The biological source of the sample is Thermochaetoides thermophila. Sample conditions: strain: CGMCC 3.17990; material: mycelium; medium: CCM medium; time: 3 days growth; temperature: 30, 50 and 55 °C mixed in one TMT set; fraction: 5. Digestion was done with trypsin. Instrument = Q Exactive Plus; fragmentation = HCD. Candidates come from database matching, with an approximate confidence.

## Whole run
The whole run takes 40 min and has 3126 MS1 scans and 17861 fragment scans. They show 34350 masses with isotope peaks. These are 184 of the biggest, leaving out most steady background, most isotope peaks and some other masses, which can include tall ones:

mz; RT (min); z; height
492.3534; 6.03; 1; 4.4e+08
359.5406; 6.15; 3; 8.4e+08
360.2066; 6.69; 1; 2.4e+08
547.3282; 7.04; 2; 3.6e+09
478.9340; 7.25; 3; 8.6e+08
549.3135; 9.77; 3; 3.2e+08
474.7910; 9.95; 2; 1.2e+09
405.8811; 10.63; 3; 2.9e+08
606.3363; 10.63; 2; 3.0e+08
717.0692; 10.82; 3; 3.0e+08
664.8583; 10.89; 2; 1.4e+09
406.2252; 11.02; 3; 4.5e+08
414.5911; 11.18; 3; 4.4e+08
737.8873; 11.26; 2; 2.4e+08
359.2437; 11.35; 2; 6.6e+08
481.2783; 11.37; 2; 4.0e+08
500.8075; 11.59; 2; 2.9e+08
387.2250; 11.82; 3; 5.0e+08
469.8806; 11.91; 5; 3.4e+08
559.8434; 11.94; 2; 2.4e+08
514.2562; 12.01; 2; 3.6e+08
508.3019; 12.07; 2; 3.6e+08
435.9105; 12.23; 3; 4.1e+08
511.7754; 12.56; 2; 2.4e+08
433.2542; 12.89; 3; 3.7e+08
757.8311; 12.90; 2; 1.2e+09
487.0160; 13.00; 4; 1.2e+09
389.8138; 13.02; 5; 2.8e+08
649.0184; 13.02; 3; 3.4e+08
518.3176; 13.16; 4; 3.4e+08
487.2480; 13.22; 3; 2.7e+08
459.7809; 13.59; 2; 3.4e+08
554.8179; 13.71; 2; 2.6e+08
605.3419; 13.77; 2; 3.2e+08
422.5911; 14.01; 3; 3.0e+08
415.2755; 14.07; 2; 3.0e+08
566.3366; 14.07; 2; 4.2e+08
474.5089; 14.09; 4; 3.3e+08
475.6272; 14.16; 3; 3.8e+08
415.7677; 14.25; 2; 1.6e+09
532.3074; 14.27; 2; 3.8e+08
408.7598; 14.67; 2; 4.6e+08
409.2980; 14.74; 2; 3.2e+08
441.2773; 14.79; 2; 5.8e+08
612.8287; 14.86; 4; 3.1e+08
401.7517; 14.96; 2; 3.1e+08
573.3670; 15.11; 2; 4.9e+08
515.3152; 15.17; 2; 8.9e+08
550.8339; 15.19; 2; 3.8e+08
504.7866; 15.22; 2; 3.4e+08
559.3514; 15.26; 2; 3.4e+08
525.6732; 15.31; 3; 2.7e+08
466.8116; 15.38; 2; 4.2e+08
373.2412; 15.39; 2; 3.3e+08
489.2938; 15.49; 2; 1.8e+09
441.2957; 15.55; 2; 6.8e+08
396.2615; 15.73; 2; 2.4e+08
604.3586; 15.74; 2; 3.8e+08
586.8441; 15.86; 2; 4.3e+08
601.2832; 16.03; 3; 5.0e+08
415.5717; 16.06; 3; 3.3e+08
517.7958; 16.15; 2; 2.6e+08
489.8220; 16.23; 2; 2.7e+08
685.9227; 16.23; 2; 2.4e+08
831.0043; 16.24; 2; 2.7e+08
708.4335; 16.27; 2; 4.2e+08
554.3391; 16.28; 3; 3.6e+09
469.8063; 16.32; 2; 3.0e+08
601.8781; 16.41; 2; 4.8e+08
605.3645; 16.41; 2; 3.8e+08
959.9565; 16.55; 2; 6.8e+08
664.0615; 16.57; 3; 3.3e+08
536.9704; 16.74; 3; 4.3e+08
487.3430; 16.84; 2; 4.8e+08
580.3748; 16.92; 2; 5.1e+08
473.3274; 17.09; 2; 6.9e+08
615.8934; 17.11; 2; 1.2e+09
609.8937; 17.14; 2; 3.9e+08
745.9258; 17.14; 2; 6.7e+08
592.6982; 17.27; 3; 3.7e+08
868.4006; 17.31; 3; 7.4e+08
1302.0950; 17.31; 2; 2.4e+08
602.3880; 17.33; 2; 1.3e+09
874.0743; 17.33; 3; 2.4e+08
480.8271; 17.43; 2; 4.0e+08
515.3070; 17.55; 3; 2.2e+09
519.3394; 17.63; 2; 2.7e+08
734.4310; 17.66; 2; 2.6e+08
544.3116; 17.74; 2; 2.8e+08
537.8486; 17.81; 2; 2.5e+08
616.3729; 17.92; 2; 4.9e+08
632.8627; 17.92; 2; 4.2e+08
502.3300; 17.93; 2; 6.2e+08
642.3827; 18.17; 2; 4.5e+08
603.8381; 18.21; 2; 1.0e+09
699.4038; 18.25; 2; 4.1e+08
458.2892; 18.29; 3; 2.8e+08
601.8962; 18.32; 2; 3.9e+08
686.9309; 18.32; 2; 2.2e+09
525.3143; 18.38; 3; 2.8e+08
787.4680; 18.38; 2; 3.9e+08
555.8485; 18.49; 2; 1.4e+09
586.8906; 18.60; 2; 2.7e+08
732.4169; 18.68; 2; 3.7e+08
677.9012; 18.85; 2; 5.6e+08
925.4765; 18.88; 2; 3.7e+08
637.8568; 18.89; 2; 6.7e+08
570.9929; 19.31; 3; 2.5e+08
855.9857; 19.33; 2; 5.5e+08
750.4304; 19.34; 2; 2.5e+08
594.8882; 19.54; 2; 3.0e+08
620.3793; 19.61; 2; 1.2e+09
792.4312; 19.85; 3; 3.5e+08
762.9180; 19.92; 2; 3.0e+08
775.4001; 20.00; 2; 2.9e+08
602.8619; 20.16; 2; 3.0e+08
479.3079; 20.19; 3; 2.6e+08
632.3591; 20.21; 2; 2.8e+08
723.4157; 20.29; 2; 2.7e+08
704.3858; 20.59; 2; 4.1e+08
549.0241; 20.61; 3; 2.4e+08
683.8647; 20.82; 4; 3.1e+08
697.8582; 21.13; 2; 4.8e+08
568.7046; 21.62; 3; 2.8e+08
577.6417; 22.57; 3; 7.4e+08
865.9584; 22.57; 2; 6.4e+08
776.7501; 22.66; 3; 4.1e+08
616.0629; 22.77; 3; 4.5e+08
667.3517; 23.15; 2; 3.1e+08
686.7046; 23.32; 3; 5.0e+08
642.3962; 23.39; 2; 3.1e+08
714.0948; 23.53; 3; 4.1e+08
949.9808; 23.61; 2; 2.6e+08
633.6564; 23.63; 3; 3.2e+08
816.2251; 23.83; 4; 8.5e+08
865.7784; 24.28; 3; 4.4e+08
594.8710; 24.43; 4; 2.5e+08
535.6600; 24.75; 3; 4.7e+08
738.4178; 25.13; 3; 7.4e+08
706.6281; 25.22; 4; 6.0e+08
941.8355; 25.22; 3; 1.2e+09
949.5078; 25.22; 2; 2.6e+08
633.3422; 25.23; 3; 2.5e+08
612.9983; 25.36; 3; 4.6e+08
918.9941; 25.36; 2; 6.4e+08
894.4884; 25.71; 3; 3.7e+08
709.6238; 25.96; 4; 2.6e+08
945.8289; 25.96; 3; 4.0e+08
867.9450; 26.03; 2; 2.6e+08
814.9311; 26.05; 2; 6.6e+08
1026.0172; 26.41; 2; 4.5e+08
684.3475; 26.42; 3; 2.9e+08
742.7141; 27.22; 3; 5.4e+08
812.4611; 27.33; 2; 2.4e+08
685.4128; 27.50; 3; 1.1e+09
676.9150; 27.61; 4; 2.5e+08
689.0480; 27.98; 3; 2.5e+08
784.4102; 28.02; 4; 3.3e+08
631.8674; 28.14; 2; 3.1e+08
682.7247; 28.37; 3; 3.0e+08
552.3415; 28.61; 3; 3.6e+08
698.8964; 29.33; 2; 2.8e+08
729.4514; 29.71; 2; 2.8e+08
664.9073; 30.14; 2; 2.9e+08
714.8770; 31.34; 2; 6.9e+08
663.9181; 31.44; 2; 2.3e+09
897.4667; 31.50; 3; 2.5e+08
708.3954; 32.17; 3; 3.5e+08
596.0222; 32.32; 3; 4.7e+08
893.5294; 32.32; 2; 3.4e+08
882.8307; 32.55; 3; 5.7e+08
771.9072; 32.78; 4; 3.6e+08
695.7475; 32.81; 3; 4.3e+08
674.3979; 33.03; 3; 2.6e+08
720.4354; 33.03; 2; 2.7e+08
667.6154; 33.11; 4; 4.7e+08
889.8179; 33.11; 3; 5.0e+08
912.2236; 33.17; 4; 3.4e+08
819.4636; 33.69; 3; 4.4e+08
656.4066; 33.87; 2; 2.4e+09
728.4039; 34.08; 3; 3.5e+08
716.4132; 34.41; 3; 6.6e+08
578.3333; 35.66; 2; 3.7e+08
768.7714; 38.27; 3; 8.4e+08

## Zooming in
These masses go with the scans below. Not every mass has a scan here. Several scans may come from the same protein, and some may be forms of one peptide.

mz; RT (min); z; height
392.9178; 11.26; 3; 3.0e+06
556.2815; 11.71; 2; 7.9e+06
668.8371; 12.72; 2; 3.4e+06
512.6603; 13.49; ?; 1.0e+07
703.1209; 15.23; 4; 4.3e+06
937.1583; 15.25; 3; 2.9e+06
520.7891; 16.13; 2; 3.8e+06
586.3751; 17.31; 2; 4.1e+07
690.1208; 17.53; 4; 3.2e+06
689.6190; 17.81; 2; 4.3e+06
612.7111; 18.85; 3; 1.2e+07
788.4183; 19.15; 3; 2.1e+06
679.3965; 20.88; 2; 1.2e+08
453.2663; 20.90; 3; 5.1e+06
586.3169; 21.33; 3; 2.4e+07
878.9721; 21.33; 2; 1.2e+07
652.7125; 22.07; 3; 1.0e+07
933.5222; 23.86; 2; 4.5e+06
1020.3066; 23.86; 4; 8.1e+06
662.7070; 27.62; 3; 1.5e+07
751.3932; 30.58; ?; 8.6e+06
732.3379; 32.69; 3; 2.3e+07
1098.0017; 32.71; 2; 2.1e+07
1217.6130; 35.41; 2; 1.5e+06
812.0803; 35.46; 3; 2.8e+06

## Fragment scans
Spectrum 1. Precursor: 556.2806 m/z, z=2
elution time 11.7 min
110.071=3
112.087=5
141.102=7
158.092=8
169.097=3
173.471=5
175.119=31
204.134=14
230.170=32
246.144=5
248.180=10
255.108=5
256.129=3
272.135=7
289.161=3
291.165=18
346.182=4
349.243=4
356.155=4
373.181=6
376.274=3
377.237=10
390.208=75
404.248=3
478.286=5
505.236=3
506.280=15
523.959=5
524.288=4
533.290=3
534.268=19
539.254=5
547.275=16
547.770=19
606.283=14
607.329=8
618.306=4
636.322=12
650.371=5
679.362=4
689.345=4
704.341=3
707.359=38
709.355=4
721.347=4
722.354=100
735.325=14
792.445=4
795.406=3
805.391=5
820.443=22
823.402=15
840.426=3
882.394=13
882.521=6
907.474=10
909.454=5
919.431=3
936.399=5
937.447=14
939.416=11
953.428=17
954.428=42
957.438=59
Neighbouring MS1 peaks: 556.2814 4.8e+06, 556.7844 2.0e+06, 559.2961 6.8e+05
Candidate: (tmt)-FETDTNR
Assignment confidence: 0.99
Labelled peaks: 175.119 y1, 289.161 y2, 390.208 y3, 505.236 y4, 606.283 y5, 735.325 y6, 377.237 b1, 506.280 b2, 607.329 b3, 722.354 b4, 823.402 b5, 937.447 b6, 158.092 y1-NH3, 272.135 y2-NH3, 373.181 y3-NH3, 704.341 b4-H2O, 805.391 b5-H2O, 919.431 b6-H2O, 349.243 a1, 478.286 a2, 795.406 a5, 909.454 a6, 547.275 precursor-H2O^2, 547.770 precursor-NH3^2, 112.087 imm(R-NH3), 230.170 intact tag

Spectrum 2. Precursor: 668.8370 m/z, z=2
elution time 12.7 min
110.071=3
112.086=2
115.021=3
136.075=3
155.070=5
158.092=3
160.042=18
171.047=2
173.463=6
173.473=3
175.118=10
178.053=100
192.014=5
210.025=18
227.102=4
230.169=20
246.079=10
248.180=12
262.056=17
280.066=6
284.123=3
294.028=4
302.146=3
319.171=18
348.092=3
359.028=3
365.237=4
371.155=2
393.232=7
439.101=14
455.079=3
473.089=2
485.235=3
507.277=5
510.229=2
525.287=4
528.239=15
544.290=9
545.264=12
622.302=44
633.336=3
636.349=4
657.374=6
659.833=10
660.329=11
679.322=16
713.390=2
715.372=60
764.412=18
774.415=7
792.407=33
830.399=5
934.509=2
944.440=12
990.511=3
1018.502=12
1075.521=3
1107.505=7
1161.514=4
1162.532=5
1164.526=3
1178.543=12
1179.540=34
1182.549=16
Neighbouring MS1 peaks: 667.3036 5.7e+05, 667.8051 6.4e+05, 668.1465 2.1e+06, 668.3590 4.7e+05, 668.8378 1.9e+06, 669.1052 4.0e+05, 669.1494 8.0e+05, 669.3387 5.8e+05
Candidate: (tmt)-YNDGIPEGSR
Assignment confidence: 0.99
Labelled peaks: 175.118 y1, 319.171 y3, 545.264 y5, 715.372 y7, 830.399 y8, 944.440 y9, 393.232 b1, 507.277 b2, 622.302 b3, 679.322 b4, 792.407 b5, 1018.502 b7, 1075.521 b8, 158.092 y1-NH3, 302.146 y3-NH3, 528.239 y5-NH3, 365.237 a1, 764.412 a5, 990.511 a7, 659.833 precursor-H2O^2, 660.329 precursor-NH3^2, 227.102 int. PE, 284.123 int. PEG, 371.155 int. PEGS, 112.086 imm(R-NH3), 136.075 imm(Y), 230.169 intact tag

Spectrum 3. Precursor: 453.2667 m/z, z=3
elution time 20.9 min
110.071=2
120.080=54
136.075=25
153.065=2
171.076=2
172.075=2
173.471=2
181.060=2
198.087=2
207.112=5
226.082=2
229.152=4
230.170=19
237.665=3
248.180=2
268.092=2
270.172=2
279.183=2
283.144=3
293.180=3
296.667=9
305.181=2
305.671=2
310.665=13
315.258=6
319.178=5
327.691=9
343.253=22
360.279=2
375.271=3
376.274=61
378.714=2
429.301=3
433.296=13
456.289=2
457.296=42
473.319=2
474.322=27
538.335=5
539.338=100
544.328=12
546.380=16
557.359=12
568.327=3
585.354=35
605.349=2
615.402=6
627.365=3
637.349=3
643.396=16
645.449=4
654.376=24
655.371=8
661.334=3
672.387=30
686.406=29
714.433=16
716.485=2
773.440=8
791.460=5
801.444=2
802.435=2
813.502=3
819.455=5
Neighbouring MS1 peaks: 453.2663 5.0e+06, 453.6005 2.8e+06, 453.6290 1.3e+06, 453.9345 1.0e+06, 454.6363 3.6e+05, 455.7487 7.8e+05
Candidate: (tmt)-LNQSFYK(tmt)
Assignment confidence: 0.99
Labelled peaks: 376.274 y1, 539.338 y2, 270.172 y2^2, 686.406 y3, 773.440 y4, 343.253 b1, 457.296 b2, 585.354 b3, 672.387 b4, 819.455 b5, 568.327 b3-NH3, 654.376 b4-H2O, 801.444 b5-H2O, 802.435 b5-NH3, 315.258 a1, 429.301 a2, 557.359 a3, 791.460 a5, 120.080 imm(F), 136.075 imm(Y), 230.170 intact tag

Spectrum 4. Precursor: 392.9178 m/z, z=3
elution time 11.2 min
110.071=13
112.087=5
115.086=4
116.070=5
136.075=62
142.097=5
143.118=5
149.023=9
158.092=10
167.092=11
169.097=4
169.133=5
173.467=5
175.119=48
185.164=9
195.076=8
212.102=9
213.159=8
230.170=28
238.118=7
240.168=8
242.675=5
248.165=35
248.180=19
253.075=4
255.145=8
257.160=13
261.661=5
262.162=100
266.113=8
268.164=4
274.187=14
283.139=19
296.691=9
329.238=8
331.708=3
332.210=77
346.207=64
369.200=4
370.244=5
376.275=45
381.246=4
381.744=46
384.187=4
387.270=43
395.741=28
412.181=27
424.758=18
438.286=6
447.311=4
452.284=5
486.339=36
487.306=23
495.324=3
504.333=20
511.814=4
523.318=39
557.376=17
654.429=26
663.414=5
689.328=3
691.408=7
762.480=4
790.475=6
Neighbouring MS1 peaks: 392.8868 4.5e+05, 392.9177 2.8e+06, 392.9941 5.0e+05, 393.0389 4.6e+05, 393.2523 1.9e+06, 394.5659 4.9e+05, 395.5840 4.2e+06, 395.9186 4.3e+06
Candidate: (tmt)-VH(cam)PAVIVR
Assignment confidence: 0.90
Labelled peaks: 175.119 y1, 274.187 y2, 387.270 y3, 486.339 y4, 557.376 y5, 654.429 y6, 424.758 y7^2, 329.238 b1, 523.318 b2, 262.162 b2^2, 691.408 b4, 346.207 b4^2, 790.475 b5, 395.741 b5^2, 452.284 b6^2, 158.092 y1-NH3, 257.160 y2-NH3, 370.244 y3-NH3, 495.324 a2, 663.414 a4, 762.480 a5, 169.097 int. PA, 185.164 int. VI-CO, 213.159 int. VI, 268.164 int. PAV, 381.246 int. PAVI, 110.071 imm(H), 112.087 imm(R-NH3), 230.170 intact tag

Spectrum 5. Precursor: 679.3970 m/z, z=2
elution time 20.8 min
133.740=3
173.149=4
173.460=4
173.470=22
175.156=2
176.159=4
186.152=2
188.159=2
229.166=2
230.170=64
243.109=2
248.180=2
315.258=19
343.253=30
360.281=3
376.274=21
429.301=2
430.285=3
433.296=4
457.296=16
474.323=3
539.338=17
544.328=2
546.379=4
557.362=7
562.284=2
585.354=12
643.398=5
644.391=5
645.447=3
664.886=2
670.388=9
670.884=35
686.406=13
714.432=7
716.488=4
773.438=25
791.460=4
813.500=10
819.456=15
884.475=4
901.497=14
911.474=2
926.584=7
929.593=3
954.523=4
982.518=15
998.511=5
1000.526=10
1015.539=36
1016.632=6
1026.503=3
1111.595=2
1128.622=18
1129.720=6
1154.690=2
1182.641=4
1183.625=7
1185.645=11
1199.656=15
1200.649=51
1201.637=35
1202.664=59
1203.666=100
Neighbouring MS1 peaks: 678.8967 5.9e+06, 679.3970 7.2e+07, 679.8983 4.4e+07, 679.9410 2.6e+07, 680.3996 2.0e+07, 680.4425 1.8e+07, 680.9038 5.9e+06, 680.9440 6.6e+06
Same neutral mass as scan 3, at another charge and at about the same time. Shared peaks include scan 3's b1, b2, b3, b5, y1, y2, y3 and y4.
Candidate: (tmt)-LNQSFYK(tmt)
Assignment confidence: 0.99
Labelled peaks: 376.274 y1, 539.338 y2, 686.406 y3, 773.438 y4, 901.497 y5, 1015.539 y6, 343.253 b1, 457.296 b2, 585.354 b3, 819.456 b5, 982.518 b6, 884.475 y5-NH3, 998.511 y6-NH3, 315.258 a1, 429.301 a2, 557.362 a3, 791.460 a5, 954.523 a6, 670.388 precursor-H2O^2, 670.884 precursor-NH3^2, 230.170 intact tag

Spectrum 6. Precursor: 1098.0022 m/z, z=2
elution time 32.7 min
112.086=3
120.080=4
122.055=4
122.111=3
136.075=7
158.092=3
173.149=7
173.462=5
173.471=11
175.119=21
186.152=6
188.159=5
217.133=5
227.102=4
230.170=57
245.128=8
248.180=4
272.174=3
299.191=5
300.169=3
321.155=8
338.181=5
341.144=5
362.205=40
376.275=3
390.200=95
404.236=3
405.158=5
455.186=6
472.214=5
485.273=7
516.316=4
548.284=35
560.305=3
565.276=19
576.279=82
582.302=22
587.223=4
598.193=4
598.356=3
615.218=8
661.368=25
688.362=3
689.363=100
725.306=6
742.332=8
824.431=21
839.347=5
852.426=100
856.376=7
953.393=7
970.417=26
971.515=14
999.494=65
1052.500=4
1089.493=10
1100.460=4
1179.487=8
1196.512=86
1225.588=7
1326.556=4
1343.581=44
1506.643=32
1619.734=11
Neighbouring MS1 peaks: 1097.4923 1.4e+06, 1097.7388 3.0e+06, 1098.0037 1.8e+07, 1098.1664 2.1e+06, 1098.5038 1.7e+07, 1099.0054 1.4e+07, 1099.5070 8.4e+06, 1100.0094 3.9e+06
Candidate: (tmt)-C(cam)WLYFPENNC(cam)PFYR
Assignment confidence: 0.99
Labelled peaks: 175.119 y1, 338.181 y2, 582.302 y4, 742.332 y5, 856.376 y6, 970.417 y7, 1196.512 y9, 1343.581 y10, 1506.643 y11, 1619.734 y12, 390.200 b1, 576.279 b2, 689.363 b3, 852.426 b4, 999.494 b5, 1225.588 b7, 158.092 y1-NH3, 321.155 y2-NH3, 565.276 y4-NH3, 725.306 y5-NH3, 839.347 y6-NH3, 953.393 y7-NH3, 1179.487 y9-NH3, 1326.556 y10-NH3, 362.205 a1, 548.284 a2, 661.368 a3, 824.431 a4, 1089.493 precursor-NH3^2, 217.133 int. FP-CO, 227.102 int. PE, 245.128 int. FP, 272.174 int. WL-CO, 300.169 int. WL, 341.144 int. PEN, 405.158 int. C(cam)PF, 455.186 int. PENN, 615.218 int. PENNC(cam), 112.086 imm(R-NH3), 120.080 imm(F), 136.075 imm(Y), 230.170 intact tag

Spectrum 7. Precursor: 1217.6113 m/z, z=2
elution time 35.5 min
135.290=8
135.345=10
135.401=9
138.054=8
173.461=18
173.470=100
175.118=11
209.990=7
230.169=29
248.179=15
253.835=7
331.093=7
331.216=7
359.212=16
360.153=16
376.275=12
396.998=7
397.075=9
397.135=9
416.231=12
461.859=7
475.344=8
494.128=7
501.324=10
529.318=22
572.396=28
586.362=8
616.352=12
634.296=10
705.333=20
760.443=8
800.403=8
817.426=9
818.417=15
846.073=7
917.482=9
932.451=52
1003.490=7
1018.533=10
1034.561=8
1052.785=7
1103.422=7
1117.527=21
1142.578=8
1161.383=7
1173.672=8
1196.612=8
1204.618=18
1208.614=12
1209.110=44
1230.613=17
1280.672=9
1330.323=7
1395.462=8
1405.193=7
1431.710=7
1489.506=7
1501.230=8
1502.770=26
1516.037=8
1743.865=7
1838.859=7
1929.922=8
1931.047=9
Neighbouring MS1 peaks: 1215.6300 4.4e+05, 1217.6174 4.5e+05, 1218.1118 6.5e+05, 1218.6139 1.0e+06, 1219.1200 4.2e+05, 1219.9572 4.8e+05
Candidate: (tmt)-EGLSSNDANIWTVLAGELC(cam)R
Assignment confidence: 0.99
Labelled peaks: 175.118 y1, 634.296 y5, 705.333 y6, 818.417 y7, 917.482 y8, 1018.533 y9, 1204.618 y10, 1502.770 y13, 359.212 b1, 416.231 b2, 529.318 b3, 616.352 b4, 817.426 b6, 932.451 b7, 1003.490 b8, 1117.527 b9, 1230.613 b10, 800.403 b6-NH3, 331.216 a1, 501.324 a3, 1208.614 precursor-H2O^2, 1209.110 precursor-NH3^2, 230.169 intact tag

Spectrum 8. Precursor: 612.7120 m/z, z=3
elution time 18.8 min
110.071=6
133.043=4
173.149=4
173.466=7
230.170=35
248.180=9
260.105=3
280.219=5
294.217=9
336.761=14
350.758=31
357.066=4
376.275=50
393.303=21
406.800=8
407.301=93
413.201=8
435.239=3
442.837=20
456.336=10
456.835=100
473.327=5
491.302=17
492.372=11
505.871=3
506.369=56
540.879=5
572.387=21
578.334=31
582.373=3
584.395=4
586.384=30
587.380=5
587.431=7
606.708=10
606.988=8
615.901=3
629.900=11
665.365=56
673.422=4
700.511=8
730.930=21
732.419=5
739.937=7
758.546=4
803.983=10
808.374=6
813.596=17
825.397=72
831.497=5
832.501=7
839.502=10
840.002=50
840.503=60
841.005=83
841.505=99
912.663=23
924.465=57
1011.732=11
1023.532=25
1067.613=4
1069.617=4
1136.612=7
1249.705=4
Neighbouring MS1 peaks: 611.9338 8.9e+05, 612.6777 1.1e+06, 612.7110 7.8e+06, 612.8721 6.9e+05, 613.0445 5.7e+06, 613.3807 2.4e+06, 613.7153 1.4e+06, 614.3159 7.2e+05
Candidate: (tmt)-K(tmt)LLVVC(cam)SSDK(tmt)
Assignment confidence: 0.99
Labelled peaks: 376.275 y1, 491.302 y2, 578.334 y3, 665.365 y4, 825.397 y5, 413.201 y5^2, 924.465 y6, 1023.532 y7, 1136.612 y8, 1249.705 y9, 587.431 b1, 294.217 b1^2, 700.511 b2, 350.758 b2^2, 813.596 b3, 407.301 b3^2, 912.663 b4, 456.835 b4^2, 1011.732 b5, 506.369 b5^2, 586.384 b6^2, 629.900 b7^2, 673.422 b8^2, 730.930 b9^2, 808.374 y5-NH3, 606.708 precursor-H2O^3, 260.105 int. VC(cam), 133.043 imm(C(cam)), 230.170 intact tag

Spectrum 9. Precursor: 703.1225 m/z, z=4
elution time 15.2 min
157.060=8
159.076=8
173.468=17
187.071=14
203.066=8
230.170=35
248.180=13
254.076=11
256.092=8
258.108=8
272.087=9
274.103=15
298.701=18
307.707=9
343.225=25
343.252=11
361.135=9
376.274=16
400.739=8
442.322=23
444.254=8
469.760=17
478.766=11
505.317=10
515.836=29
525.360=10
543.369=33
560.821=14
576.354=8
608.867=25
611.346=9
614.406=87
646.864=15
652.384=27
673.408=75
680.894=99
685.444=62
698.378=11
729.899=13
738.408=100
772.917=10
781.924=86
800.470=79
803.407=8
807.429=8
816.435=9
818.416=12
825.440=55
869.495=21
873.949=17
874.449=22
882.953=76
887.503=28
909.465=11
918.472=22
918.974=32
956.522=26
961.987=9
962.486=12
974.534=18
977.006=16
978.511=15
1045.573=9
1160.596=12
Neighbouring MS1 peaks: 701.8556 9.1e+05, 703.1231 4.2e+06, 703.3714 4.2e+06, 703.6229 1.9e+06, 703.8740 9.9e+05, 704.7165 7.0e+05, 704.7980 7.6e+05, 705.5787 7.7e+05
Candidate: (tmt)-LVTAADSSADSSN(deam)GSGEK(tmt)PAEK(tmt)
Assignment confidence: 0.99
Labelled peaks: 376.274 y1, 505.317 y2, 576.354 y3, 673.408 y4, 515.836 y5^2, 608.867 y7^2, 652.384 y8^2, 680.894 y9^2, 738.408 y10^2, 781.924 y11^2, 825.440 y12^2, 882.953 y13^2, 918.472 y14^2, 961.987 y15^2, 343.252 b1, 442.322 b2, 543.369 b3, 614.406 b4, 685.444 b5, 800.470 b6, 887.503 b7, 974.534 b8, 1045.573 b9, 1160.596 b10, 729.899 y10-NH3^2, 772.917 y11-H2O^2, 816.435 y12-H2O^2, 873.949 y13-H2O^2, 909.465 y14-H2O^2, 525.360 b3-H2O, 869.495 b7-H2O, 956.522 b8-H2O, 159.076 int. SA, 187.071 int. AD, 203.066 int. DS, 256.092 int. ADS-H2O, 258.108 int. AAD, 274.103 int. ADS, 361.135 int. ADSS, 230.170 intact tag, 874.449 y13-H2O^2+i, 918.974 y14^2+i, 962.486 y15^2+i

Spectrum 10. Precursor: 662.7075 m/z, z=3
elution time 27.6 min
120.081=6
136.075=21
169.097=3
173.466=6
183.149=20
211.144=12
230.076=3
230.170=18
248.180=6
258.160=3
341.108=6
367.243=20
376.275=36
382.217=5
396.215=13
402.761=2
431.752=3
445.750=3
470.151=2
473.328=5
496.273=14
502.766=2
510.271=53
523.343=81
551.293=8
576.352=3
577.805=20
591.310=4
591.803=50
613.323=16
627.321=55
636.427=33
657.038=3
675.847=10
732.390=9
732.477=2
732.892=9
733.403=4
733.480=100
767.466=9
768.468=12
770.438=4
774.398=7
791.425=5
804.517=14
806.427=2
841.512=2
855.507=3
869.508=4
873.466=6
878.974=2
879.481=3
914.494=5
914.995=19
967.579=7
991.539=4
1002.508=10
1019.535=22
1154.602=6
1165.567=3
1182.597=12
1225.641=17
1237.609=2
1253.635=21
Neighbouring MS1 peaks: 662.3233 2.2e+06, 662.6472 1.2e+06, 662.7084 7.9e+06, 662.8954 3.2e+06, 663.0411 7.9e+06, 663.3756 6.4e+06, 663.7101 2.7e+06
Candidate: (tmt)-ERFEVEYAPLFK(tmt)
Assignment confidence: 0.95
Next best: (tmt)-REFEVEYAPLFK(tmt) [0.05]
Two adjacent residues could be the other way round.
Labelled peaks (first sequence): 376.275 y1, 523.343 y2, 636.427 y3, 733.480 y4, 367.243 y4^2, 804.517 y5, 402.761 y5^2, 967.579 y6, 258.160 b2^2, 791.425 b4, 396.215 b4^2, 445.750 b5^2, 1019.535 b6, 510.271 b6^2, 1182.597 b7, 591.803 b7^2, 1253.635 b8, 627.321 b8^2, 675.847 b9^2, 732.390 b10^2, 774.398 b4-NH3, 873.466 b5-NH3, 1002.508 b6-NH3, 1165.567 b7-NH3, 991.539 a6, 1154.602 a7, 1225.641 a8, 657.038 precursor-NH3^3, 169.097 int. AP, 183.149 int. PL-CO, 211.144 int. PL, 120.081 imm(F), 136.075 imm(Y), 230.170 intact tag, 732.892 b10^2+i

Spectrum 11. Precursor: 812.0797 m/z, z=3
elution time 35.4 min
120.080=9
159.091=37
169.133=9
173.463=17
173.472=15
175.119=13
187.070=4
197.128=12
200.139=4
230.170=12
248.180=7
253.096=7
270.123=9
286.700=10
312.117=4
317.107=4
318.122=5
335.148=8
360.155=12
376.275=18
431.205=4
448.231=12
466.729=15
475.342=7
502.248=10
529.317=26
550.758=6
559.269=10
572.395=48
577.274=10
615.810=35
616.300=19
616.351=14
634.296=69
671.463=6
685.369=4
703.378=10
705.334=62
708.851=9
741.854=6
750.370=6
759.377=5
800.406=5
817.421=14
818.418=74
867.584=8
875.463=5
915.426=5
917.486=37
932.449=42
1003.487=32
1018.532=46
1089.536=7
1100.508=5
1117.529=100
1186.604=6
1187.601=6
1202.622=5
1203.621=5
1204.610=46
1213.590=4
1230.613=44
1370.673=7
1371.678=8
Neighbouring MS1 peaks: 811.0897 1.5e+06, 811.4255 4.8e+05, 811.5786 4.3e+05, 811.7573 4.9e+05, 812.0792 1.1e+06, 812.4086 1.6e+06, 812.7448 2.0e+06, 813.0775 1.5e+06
The same neutral mass as scan 7, at another charge and at about the same time. The peaks in common include scan 7's b10, y1, y5, y6, y7, y8, y9 and y10.
Candidate: (tmt)-EGLSSNDANIWTVLAGELC(cam)R
Assignment confidence: 0.99
Labelled peaks: 175.119 y1, 335.148 y2, 448.231 y3, 577.274 y4, 634.296 y5, 705.334 y6, 818.418 y7, 917.486 y8, 1018.532 y9, 1204.610 y10, 529.317 b3, 616.351 b4, 703.378 b5, 817.421 b6, 932.449 b7, 1003.487 b8, 1117.529 b9, 1230.613 b10, 318.122 y2-NH3, 431.205 y3-NH3, 559.269 y4-H2O, 1186.604 y10-H2O, 685.369 b5-H2O, 915.426 b7-NH3, 1100.508 b9-NH3, 1213.590 b10-NH3, 1089.536 a9, 1202.622 a10, 187.070 int. DA, 317.107 int. SND, 159.091 imm(W), 230.170 intact tag, 1187.601 y10-H2O+i, 1203.621 a10+i

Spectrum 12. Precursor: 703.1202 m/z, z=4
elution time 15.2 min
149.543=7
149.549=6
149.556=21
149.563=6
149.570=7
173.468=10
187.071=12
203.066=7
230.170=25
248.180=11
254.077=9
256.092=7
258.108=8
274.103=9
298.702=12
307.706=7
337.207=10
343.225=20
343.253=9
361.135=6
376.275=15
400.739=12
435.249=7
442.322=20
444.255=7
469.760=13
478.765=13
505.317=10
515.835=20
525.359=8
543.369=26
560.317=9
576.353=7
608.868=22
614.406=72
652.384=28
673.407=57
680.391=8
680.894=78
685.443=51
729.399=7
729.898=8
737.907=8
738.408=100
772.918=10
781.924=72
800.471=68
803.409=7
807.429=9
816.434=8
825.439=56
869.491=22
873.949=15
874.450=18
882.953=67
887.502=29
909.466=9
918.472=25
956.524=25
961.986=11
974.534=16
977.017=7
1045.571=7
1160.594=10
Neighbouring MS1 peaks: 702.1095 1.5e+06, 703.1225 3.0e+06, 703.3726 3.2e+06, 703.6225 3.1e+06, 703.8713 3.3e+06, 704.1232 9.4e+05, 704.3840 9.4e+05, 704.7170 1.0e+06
The same precursor as scan 9 and at about the same time. Shared peaks include that scan's y8^2, y9^2, y10^2, y11^2, y12^2, y13^2, y14^2 and y15^2.
Candidate: (tmt)-LVTAADSSADSSN(deam)GSGEK(tmt)PAEK(tmt)
Assignment confidence: 0.98
Labelled peaks: 376.275 y1, 505.317 y2, 576.353 y3, 673.407 y4, 337.207 y4^2, 515.835 y5^2, 608.868 y7^2, 652.384 y8^2, 680.894 y9^2, 738.408 y10^2, 781.924 y11^2, 825.439 y12^2, 882.953 y13^2, 918.472 y14^2, 961.986 y15^2, 343.253 b1, 442.322 b2, 543.369 b3, 614.406 b4, 685.443 b5, 800.471 b6, 887.502 b7, 974.534 b8, 1045.571 b9, 1160.594 b10, 729.399 y10-H2O^2, 729.898 y10-NH3^2, 772.918 y11-H2O^2, 816.434 y12-H2O^2, 873.949 y13-H2O^2, 909.466 y14-H2O^2, 525.359 b3-H2O, 869.491 b7-H2O, 956.524 b8-H2O, 187.071 int. AD, 203.066 int. DS, 256.092 int. ADS-H2O, 258.108 int. AAD, 274.103 int. ADS, 361.135 int. ADSS, 230.170 intact tag, 874.450 y13-H2O^2+i

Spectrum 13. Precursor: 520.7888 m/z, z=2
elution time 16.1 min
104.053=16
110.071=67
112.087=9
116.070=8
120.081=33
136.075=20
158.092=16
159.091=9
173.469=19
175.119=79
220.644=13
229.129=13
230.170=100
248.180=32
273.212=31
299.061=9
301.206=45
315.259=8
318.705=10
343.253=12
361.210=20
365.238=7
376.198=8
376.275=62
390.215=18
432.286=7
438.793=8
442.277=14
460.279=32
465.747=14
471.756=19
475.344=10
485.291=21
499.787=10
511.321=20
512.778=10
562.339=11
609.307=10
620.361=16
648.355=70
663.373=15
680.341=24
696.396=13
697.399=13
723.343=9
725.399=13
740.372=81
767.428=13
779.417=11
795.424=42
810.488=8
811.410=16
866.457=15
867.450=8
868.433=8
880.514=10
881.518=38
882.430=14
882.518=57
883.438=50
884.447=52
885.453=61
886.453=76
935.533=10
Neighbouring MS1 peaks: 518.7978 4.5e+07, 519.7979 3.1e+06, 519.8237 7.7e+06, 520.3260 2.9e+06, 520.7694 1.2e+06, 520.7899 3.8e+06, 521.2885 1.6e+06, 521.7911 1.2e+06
Candidate: (tmt)-APSYFAR
Assignment confidence: 0.95
Labelled peaks: 175.119 y1, 740.372 y6, 301.206 b1, 485.291 b3, 648.355 b4, 795.424 b5, 866.457 b6, 158.092 y1-NH3, 229.129 y2-NH3, 376.198 y3-NH3, 723.343 y6-NH3, 273.212 a1, 620.361 a4, 767.428 a5, 112.087 imm(R-NH3), 120.081 imm(F), 136.075 imm(Y), 230.170 intact tag

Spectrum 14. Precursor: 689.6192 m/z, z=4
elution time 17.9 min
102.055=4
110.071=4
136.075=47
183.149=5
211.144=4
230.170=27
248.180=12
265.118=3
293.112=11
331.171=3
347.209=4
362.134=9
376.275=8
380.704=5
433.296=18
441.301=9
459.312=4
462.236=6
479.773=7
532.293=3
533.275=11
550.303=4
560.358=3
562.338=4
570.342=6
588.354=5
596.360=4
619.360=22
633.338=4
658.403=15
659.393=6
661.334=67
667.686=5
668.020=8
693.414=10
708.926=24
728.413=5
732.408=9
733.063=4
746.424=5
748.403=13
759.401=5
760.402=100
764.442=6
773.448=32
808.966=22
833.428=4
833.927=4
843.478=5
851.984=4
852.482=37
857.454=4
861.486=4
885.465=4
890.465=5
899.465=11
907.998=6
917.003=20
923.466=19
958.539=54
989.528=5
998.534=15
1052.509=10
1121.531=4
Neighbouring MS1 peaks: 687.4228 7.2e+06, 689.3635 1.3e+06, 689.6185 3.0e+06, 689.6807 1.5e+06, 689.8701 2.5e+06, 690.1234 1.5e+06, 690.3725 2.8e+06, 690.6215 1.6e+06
Candidate: (tmt)-TSN(deam)QVYESAETK(tmt)PLEGEGK(tmt)
Assignment confidence: 0.85
Next best: (tmt)-TSNQ(deam)VYESAETK(tmt)PLEGEGK(tmt) [0.10]
The doubt is over which residue is modified.
Labelled peaks (first sequence): 376.275 y1, 433.296 y2, 562.338 y3, 619.360 y4, 748.403 y5, 861.486 y6, 958.539 y7, 479.773 y7^2, 658.403 y8^2, 708.926 y9^2, 773.448 y10^2, 808.966 y11^2, 852.482 y12^2, 917.003 y13^2, 998.534 y14^2, 533.275 b3, 661.334 b4, 760.402 b5, 923.466 b6, 1052.509 b7, 899.465 b12^2, 843.478 y6-H2O, 764.442 y10-H2O^2, 907.998 y13-H2O^2, 989.528 y14-H2O^2, 1121.531 b8-H2O, 890.465 b12-H2O^2, 633.338 a4, 732.408 a5, 183.149 int. PL-CO, 211.144 int. PL, 265.118 int. YE-CO, 293.112 int. YE, 441.301 int. TK(tmt)-H2O, 459.312 int. TK(tmt), 570.342 int. ETK(tmt)-H2O, 588.354 int. ETK(tmt), 659.393 int. AETK(tmt), 102.055 imm(E), 136.075 imm(Y), 230.170 intact tag

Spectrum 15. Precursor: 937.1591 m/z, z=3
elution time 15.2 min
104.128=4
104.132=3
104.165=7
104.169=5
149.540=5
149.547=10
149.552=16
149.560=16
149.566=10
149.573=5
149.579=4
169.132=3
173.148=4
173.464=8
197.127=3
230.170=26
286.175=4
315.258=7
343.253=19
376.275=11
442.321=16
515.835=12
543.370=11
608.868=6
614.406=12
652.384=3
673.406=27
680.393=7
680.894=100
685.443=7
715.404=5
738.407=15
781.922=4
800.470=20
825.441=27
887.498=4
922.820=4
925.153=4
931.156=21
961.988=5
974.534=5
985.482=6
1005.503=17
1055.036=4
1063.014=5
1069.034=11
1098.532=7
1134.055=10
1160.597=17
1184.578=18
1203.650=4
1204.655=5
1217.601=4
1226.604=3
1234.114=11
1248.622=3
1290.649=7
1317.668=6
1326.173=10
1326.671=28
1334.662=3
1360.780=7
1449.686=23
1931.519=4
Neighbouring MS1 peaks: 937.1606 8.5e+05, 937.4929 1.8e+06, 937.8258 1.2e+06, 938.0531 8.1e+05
The same neutral mass as scan 12, in a different charge state and at about the same time. Shared peaks include that scan's y5^2, y7^2, y8^2, y9^2, y10^2, y11^2, y12^2 and y15^2.
Candidate: (tmt)-LVTAADSSADSSN(deam)GSGEK(tmt)PAEK(tmt)
Assignment confidence: 0.99
Labelled peaks: 376.275 y1, 673.406 y4, 515.835 y5^2, 608.868 y7^2, 652.384 y8^2, 1360.780 y9, 680.894 y9^2, 738.407 y10^2, 781.922 y11^2, 825.441 y12^2, 961.988 y15^2, 1005.503 y16^2, 1063.014 y17^2, 1098.532 y18^2, 1134.055 y19^2, 1184.578 y20^2, 1234.114 y21^2, 343.253 b1, 442.321 b2, 543.370 b3, 614.406 b4, 685.443 b5, 800.470 b6, 887.498 b7, 974.534 b8, 1160.597 b10, 1334.662 b12, 1449.686 b13, 1069.034 b18^2, 1217.601 b21^2, 315.258 a1, 931.156 precursor-H2O^3, 230.170 intact tag

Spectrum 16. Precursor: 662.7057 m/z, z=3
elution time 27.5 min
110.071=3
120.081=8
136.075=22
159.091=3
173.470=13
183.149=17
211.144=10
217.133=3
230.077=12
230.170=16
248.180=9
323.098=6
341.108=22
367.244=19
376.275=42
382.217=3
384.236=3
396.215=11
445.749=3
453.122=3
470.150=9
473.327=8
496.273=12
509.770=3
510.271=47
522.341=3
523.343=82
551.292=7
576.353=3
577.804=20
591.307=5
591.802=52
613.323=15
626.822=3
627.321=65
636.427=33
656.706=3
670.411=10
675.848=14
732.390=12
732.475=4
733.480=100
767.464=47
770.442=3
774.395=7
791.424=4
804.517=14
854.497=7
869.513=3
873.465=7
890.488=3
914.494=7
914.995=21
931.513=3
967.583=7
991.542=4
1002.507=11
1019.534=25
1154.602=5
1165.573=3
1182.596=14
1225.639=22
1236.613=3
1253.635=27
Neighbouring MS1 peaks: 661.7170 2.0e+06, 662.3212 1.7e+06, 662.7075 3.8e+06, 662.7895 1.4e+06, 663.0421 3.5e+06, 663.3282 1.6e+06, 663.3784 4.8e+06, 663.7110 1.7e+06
The same precursor as scan 10 and at about the same time. Shared peaks include that scan's b10^2, y1, y2, y3, y4, y4^2, y5 and y6.
Candidate: (tmt)-ERFEVEYAPLFK(tmt)
Assignment confidence: 0.85
Next best: (tmt)-REFEVEYAPLFK(tmt) [0.10]
Two adjacent residues could be the other way round.
Labelled peaks (first sequence): 376.275 y1, 523.343 y2, 636.427 y3, 733.480 y4, 367.244 y4^2, 804.517 y5, 967.583 y6, 791.424 b4, 396.215 b4^2, 890.488 b5, 445.749 b5^2, 1019.534 b6, 510.271 b6^2, 1182.596 b7, 591.802 b7^2, 1253.635 b8, 627.321 b8^2, 675.848 b9^2, 732.390 b10^2, 774.395 b4-NH3, 873.465 b5-NH3, 1002.507 b6-NH3, 1165.573 b7-NH3, 1236.613 b8-NH3, 991.542 a6, 1154.602 a7, 1225.639 a8, 656.706 precursor-H2O^3, 183.149 int. PL-CO, 211.144 int. PL, 120.081 imm(F), 136.075 imm(Y), 230.170 intact tag

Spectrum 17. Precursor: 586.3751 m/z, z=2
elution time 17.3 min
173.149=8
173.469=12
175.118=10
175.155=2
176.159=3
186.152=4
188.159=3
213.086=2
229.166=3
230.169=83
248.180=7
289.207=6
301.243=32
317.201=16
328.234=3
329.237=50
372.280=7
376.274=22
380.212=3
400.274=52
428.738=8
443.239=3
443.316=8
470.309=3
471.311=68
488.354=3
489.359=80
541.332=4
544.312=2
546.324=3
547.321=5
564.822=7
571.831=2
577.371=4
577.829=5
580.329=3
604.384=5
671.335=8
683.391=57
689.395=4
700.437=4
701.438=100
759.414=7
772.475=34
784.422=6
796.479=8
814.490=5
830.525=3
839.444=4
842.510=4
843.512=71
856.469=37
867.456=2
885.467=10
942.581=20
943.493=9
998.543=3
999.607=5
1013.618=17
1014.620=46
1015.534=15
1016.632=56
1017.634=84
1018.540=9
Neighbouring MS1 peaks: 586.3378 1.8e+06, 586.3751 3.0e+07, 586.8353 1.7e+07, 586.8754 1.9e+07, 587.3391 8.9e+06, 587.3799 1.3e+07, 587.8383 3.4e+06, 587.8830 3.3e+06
Candidate: (tmt)-VAAPDLK(tmt)
Assignment confidence: 0.99
Labelled peaks: 376.274 y1, 489.359 y2, 604.384 y3, 701.438 y4, 772.475 y5, 843.512 y6, 329.237 b1, 400.274 b2, 471.311 b3, 683.391 b5, 796.479 b6, 301.243 a1, 372.280 a2, 443.316 a3, 577.371 precursor-H2O^2, 213.086 int. PD, 230.169 intact tag
Probably mixed in: (tmt)-SPPC(cam)LTIR/2 at m/z 586.84, with 175.118 y1, 671.335 b4, 759.414 y6, 784.422 b5, 856.469 y7, 885.467 b6

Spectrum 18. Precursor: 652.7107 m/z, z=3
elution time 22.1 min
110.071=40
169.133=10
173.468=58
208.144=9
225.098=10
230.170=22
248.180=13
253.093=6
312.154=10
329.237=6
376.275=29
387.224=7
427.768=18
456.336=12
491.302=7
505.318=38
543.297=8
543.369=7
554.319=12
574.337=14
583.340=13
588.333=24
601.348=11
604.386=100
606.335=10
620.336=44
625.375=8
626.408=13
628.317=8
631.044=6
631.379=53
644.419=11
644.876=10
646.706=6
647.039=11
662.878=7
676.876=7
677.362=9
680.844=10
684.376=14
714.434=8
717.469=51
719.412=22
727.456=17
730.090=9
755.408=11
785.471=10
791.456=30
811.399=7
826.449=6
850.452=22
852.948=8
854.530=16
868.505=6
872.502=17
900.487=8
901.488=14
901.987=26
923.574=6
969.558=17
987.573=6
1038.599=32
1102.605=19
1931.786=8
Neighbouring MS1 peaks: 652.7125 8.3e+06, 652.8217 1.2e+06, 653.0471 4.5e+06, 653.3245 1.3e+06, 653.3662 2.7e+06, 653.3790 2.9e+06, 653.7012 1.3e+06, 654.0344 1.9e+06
Candidate: (tmt)-LISTM(ox)PVDHLVEK(tmt)
Assignment confidence: 0.99
Labelled peaks: 376.275 y1, 505.318 y2, 604.386 y3, 717.469 y4, 854.530 y5, 427.768 y5^2, 969.558 y6, 583.340 y8^2, 456.336 b2, 543.369 b3, 644.419 b4, 791.456 b5, 987.573 b7, 1102.605 b8, 620.336 b9^2, 676.876 b10^2, 574.337 y8-H2O^2, 626.408 b4-H2O, 727.456 b5-CH4SO, 923.574 b7-CH4SO, 1038.599 b8-CH4SO, 631.379 precursor-CH4SO^3, 646.706 precursor-H2O^3, 647.039 precursor-NH3^3, 225.098 int. DH-CO, 253.093 int. DH, 312.154 int. PVD, 110.071 imm(H), 230.170 intact tag

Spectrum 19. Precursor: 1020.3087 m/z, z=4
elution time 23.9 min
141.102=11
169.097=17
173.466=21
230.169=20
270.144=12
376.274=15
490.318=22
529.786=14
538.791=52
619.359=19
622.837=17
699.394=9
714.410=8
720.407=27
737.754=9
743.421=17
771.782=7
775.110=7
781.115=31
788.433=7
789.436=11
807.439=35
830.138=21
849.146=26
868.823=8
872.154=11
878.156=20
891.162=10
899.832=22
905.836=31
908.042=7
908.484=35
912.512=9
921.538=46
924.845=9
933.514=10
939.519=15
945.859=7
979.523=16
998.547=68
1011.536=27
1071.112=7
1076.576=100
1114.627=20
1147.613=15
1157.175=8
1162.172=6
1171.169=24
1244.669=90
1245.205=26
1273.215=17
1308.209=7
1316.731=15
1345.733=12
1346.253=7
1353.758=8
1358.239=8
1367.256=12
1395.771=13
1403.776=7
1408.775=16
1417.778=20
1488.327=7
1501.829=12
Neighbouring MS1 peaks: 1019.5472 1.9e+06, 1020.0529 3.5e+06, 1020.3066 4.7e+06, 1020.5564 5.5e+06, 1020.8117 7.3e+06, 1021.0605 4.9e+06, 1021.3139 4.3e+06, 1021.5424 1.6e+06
Candidate: (tmt)-K(tmt)FAFGGTTESK(tmt)PTTSLFGSTTPAPATSTENK(tmt)
Assignment confidence: 0.99
Labelled peaks: 376.274 y1, 490.318 y2, 619.359 y3, 720.407 y4, 807.439 y5, 908.484 y6, 979.523 y7, 1076.576 y8, 538.791 y8^2, 1147.613 y9, 1244.669 y10, 622.837 y10^2, 699.394 b9^2, 921.538 b11^2, 1071.112 b14^2, 714.410 b14^3, 1114.627 b15^2, 743.421 b15^3, 1171.169 b16^2, 781.115 b16^3, 830.138 b17^3, 1273.215 b18^2, 849.146 b18^3, 1316.731 b19^2, 878.156 b19^3, 1367.256 b20^2, 1417.778 b21^2, 1501.829 b23^2, 789.436 y5-H2O, 529.786 y8-H2O^2, 1162.172 b16-H2O^2, 1308.209 b19-NH3^2, 1358.239 b20-H2O^2, 1408.775 b21-H2O^2, 141.102 int. PA-CO, 169.097 int. PA, 270.144 int. TPA, 230.169 intact tag

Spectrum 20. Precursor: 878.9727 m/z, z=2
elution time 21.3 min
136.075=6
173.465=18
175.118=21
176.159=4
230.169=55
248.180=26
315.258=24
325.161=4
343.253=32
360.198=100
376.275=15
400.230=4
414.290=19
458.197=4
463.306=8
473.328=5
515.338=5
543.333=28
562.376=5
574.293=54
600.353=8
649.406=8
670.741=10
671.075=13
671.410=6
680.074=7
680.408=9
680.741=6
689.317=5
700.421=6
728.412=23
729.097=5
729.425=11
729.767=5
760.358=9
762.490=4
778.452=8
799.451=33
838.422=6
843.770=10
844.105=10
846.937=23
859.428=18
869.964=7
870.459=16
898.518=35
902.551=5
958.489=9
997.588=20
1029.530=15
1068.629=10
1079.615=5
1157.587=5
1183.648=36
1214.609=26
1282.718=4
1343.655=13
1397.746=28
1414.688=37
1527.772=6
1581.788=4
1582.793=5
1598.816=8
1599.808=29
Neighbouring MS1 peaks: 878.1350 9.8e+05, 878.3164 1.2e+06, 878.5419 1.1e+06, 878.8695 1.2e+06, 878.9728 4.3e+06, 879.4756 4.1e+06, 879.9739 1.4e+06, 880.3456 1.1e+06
Candidate: (tmt)-IAEGQAVVADVDGQR
Assignment confidence: 0.99
Labelled peaks: 175.118 y1, 360.198 y3, 574.293 y5, 689.317 y6, 760.358 y7, 859.428 y8, 958.489 y9, 1029.530 y10, 1157.587 y11, 1214.609 y12, 1343.655 y13, 1414.688 y14, 343.253 b1, 414.290 b2, 543.333 b3, 600.353 b4, 728.412 b5, 799.451 b6, 898.518 b7, 997.588 b8, 1068.629 b9, 1183.648 b10, 1282.718 b11, 1397.746 b12, 458.197 y4-NH3, 315.258 a1, 515.338 a3, 700.421 a5, 869.964 precursor-H2O^2, 870.459 precursor-NH3^2, 230.169 intact tag

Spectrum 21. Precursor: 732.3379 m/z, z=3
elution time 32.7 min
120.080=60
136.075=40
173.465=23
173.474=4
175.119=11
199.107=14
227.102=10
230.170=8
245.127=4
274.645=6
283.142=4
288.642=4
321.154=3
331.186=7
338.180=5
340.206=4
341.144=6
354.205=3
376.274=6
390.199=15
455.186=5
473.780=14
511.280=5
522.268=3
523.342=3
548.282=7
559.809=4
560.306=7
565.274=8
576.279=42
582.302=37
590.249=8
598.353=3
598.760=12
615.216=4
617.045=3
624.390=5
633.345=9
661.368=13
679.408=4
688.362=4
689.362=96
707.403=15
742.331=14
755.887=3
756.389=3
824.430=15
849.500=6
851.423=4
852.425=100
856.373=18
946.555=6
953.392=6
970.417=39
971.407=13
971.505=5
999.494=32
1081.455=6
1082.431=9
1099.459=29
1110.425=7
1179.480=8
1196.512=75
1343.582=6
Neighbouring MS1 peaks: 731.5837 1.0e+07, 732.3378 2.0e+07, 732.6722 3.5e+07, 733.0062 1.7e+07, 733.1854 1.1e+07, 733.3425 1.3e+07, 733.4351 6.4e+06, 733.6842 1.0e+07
The same neutral mass as scan 6, in a different charge state and at about the same time. Shared peaks include that scan's y1, y2, y4, y5, y6, y7, y9 and y10.
Candidate: (tmt)-C(cam)WLYFPENNC(cam)PFYR
Assignment confidence: 0.99
Labelled peaks: 175.119 y1, 338.180 y2, 582.302 y4, 742.331 y5, 856.373 y6, 970.417 y7, 1099.459 y8, 1196.512 y9, 598.760 y9^2, 1343.582 y10, 390.199 b1, 576.279 b2, 689.362 b3, 852.425 b4, 999.494 b5, 321.154 y2-NH3, 565.274 y4-NH3, 283.142 y4-NH3^2, 953.392 y7-NH3, 1081.455 y8-H2O, 1082.431 y8-NH3, 1179.480 y9-NH3, 590.249 y9-NH3^2, 548.282 a2, 661.368 a3, 824.430 a4, 199.107 int. PE-CO, 227.102 int. PE, 245.127 int. FP, 341.144 int. PEN, 455.186 int. PENN, 615.216 int. PENNC(cam), 120.080 imm(F), 136.075 imm(Y), 230.170 intact tag

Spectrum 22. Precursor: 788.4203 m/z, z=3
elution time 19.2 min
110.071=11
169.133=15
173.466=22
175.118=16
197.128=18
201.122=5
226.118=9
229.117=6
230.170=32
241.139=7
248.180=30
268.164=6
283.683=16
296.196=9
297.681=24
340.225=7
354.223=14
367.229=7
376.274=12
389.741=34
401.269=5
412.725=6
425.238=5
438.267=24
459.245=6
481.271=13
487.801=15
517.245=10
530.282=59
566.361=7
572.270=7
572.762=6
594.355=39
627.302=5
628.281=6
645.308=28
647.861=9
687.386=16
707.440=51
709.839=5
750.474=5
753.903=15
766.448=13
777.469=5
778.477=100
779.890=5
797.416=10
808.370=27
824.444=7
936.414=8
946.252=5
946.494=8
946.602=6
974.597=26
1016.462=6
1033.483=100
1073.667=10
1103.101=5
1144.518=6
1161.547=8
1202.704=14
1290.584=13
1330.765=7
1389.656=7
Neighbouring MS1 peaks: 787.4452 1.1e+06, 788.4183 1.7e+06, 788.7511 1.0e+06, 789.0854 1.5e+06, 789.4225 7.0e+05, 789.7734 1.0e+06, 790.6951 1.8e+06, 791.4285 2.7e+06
Candidate: (tmt)-HNLIAPVVEQPQYN(deam)AFHR
Assignment confidence: 0.99
Labelled peaks: 175.118 y1, 459.245 y3, 530.282 y4, 645.308 y5, 808.370 y6, 1033.483 y8, 517.245 y8^2, 1161.547 y9, 1290.584 y10, 1389.656 y11, 367.229 b1, 481.271 b2, 241.139 b2^2, 594.355 b3, 297.681 b3^2, 707.440 b4, 354.223 b4^2, 778.477 b5, 389.741 b5^2, 438.267 b6^2, 974.597 b7, 487.801 b7^2, 1073.667 b8, 1202.704 b9, 1330.765 b10, 628.281 y5-NH3, 1016.462 y8-NH3, 1144.518 y9-NH3, 572.762 y9-NH3^2, 566.361 a3, 946.602 a7, 169.133 int. PV-CO, 197.128 int. PV, 201.122 int. VE-CO, 226.118 int. QP, 229.117 int. VE, 268.164 int. APV, 296.196 int. PVV, 425.238 int. PVVE, 110.071 imm(H), 230.170 intact tag

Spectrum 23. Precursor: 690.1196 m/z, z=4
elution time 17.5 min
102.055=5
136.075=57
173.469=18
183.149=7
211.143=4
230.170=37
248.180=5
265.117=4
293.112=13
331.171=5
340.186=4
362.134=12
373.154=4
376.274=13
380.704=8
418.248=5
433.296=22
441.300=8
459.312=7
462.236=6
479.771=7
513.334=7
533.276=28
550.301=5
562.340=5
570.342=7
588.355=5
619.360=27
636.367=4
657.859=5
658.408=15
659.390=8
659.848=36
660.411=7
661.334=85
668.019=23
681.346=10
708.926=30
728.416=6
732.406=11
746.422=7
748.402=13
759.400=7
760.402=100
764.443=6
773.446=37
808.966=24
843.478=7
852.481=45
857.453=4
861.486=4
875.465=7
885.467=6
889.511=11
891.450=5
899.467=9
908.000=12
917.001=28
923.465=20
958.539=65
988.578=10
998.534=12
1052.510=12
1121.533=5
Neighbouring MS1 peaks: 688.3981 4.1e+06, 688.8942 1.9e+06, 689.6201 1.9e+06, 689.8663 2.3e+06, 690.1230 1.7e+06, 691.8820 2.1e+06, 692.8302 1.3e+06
Candidate: (tmt)-TSN(deam)QVYESAETK(tmt)PLEGEGK(tmt) picked at isotope +2
Assignment confidence: 0.90
Labelled peaks: 376.274 y1, 433.296 y2, 562.340 y3, 619.360 y4, 748.402 y5, 861.486 y6, 958.539 y7, 479.771 y7^2, 658.408 y8^2, 708.926 y9^2, 773.446 y10^2, 808.966 y11^2, 852.481 y12^2, 917.001 y13^2, 998.534 y14^2, 418.248 b2, 533.276 b3, 661.334 b4, 760.402 b5, 923.465 b6, 1052.510 b7, 899.467 b12^2, 843.478 y6-H2O, 764.443 y10-H2O^2, 908.000 y13-H2O^2, 1121.533 b8-H2O, 732.406 a5, 183.149 int. PL-CO, 211.143 int. PL, 265.117 int. YE-CO, 293.112 int. YE, 340.186 int. PLE, 441.300 int. TK(tmt)-H2O, 459.312 int. TK(tmt), 570.342 int. ETK(tmt)-H2O, 588.355 int. ETK(tmt), 659.390 int. AETK(tmt), 102.055 imm(E), 136.075 imm(Y), 230.170 intact tag

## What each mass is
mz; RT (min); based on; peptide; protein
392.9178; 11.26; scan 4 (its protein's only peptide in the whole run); (tmt)-VH(cam)PAVIVR; 60S ribosomal protein l23-like protein (G0SI44) (rests on one peptide)
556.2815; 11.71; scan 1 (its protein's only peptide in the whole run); (tmt)-FETDTNR; ER membrane protein complex subunit 4 (G0S4A5) (rests on one peptide)
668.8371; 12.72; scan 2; (tmt)-YNDGIPEGSR; NADP-dependent oxidoreductase domain-containing protein (G0SI00)
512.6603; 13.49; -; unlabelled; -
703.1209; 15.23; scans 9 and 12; (tmt)-LVTAADSSADSSN(deam)GSGEK(tmt)PAEK(tmt); NUP152
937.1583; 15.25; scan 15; (tmt)-LVTAADSSADSSN(deam)GSGEK(tmt)PAEK(tmt); NUP152
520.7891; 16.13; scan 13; (tmt)-APSYFAR; SCS3
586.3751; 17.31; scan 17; (tmt)-VAAPDLK(tmt); UDP-galactopyranose mutase-like protein (G0RZF1)
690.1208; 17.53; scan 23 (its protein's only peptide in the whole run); (tmt)-TSN(deam)QVYESAETK(tmt)PLEGEGK(tmt) picked at isotope +2; ATP synthase subunit gamma (G0SCM3) (rests on one peptide)
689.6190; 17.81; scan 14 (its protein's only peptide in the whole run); (tmt)-TSN(deam)QVYESAETK(tmt)PLEGEGK(tmt) (site uncertain); ATP synthase subunit gamma (G0SCM3) (rests on one peptide)
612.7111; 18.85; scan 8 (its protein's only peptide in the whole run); (tmt)-K(tmt)LLVVC(cam)SSDK(tmt); ATP synthase subunit gamma (G0SCM3) (rests on one peptide)
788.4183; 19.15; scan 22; (tmt)-HNLIAPVVEQPQYN(deam)AFHR; NADP-dependent oxidoreductase domain-containing protein (G0SI00)
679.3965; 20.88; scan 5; (tmt)-LNQSFYK(tmt); UDP-galactopyranose mutase-like protein (G0RZF1)
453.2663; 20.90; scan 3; (tmt)-LNQSFYK(tmt); UDP-galactopyranose mutase-like protein (G0RZF1)
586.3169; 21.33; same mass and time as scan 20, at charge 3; (tmt)-IAEGQAVVADVDGQR; SCS3
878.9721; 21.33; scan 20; (tmt)-IAEGQAVVADVDGQR; SCS3
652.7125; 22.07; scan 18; (tmt)-LISTM(ox)PVDHLVEK(tmt); UDP-galactopyranose mutase-like protein (G0RZF1)
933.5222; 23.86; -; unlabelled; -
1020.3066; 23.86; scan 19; (tmt)-K(tmt)FAFGGTTESK(tmt)PTTSLFGSTTPAPATSTENK(tmt); NUP152
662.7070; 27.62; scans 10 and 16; (tmt)-ERFEVEYAPLFK(tmt); NADP-dependent oxidoreductase domain-containing protein (G0SI00)
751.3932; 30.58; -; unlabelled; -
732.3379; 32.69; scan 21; (tmt)-C(cam)WLYFPENNC(cam)PFYR; UDP-galactopyranose mutase-like protein (G0RZF1)
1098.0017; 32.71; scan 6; (tmt)-C(cam)WLYFPENNC(cam)PFYR; UDP-galactopyranose mutase-like protein (G0RZF1)
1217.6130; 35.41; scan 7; (tmt)-EGLSSNDANIWTVLAGELC(cam)R; SCS3
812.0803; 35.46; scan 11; (tmt)-EGLSSNDANIWTVLAGELC(cam)R; SCS3

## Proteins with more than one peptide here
- Scans 2, 10, 16 and 22: 3 peptides of NADP-dependent oxidoreductase domain-containing protein (CTHT_0073980, G0SI00, Chaetomium thermophilum). These scans cover residues 187-216 and 237-246 of its 353 residues.
- Scans 3, 5, 6, 17, 18 and 21: 4 peptides of UDP-galactopyranose mutase-like protein (CTHT_0002740, G0RZF1, Chaetomium thermophilum). These scans cover residues 181-187, 263-275, 312-325 and 495-501 of its 515 residues.
- Scans 7, 11, 13 and 20: 3 peptides of Acyl-coenzyme A diphosphatase SCS3 (SCS3, G0S3N1, Chaetomium thermophilum). These scans cover residues 59-65, 506-525 and 603-617 of its 670 residues.
- Scans 8, 14 and 23: 2 peptides of ATP synthase subunit gamma (CTHT_0057740, G0SCM3, Chaetomium thermophilum). These scans cover residues 74-92 and 94-103 of its 298 residues.
- Scans 9, 12, 15 and 19: 2 peptides of Nucleoporin NUP152 (NUP152, G0SDP9, Chaetomium thermophilum). These scans cover residues 834-864 and 1306-1327 of its 1463 residues.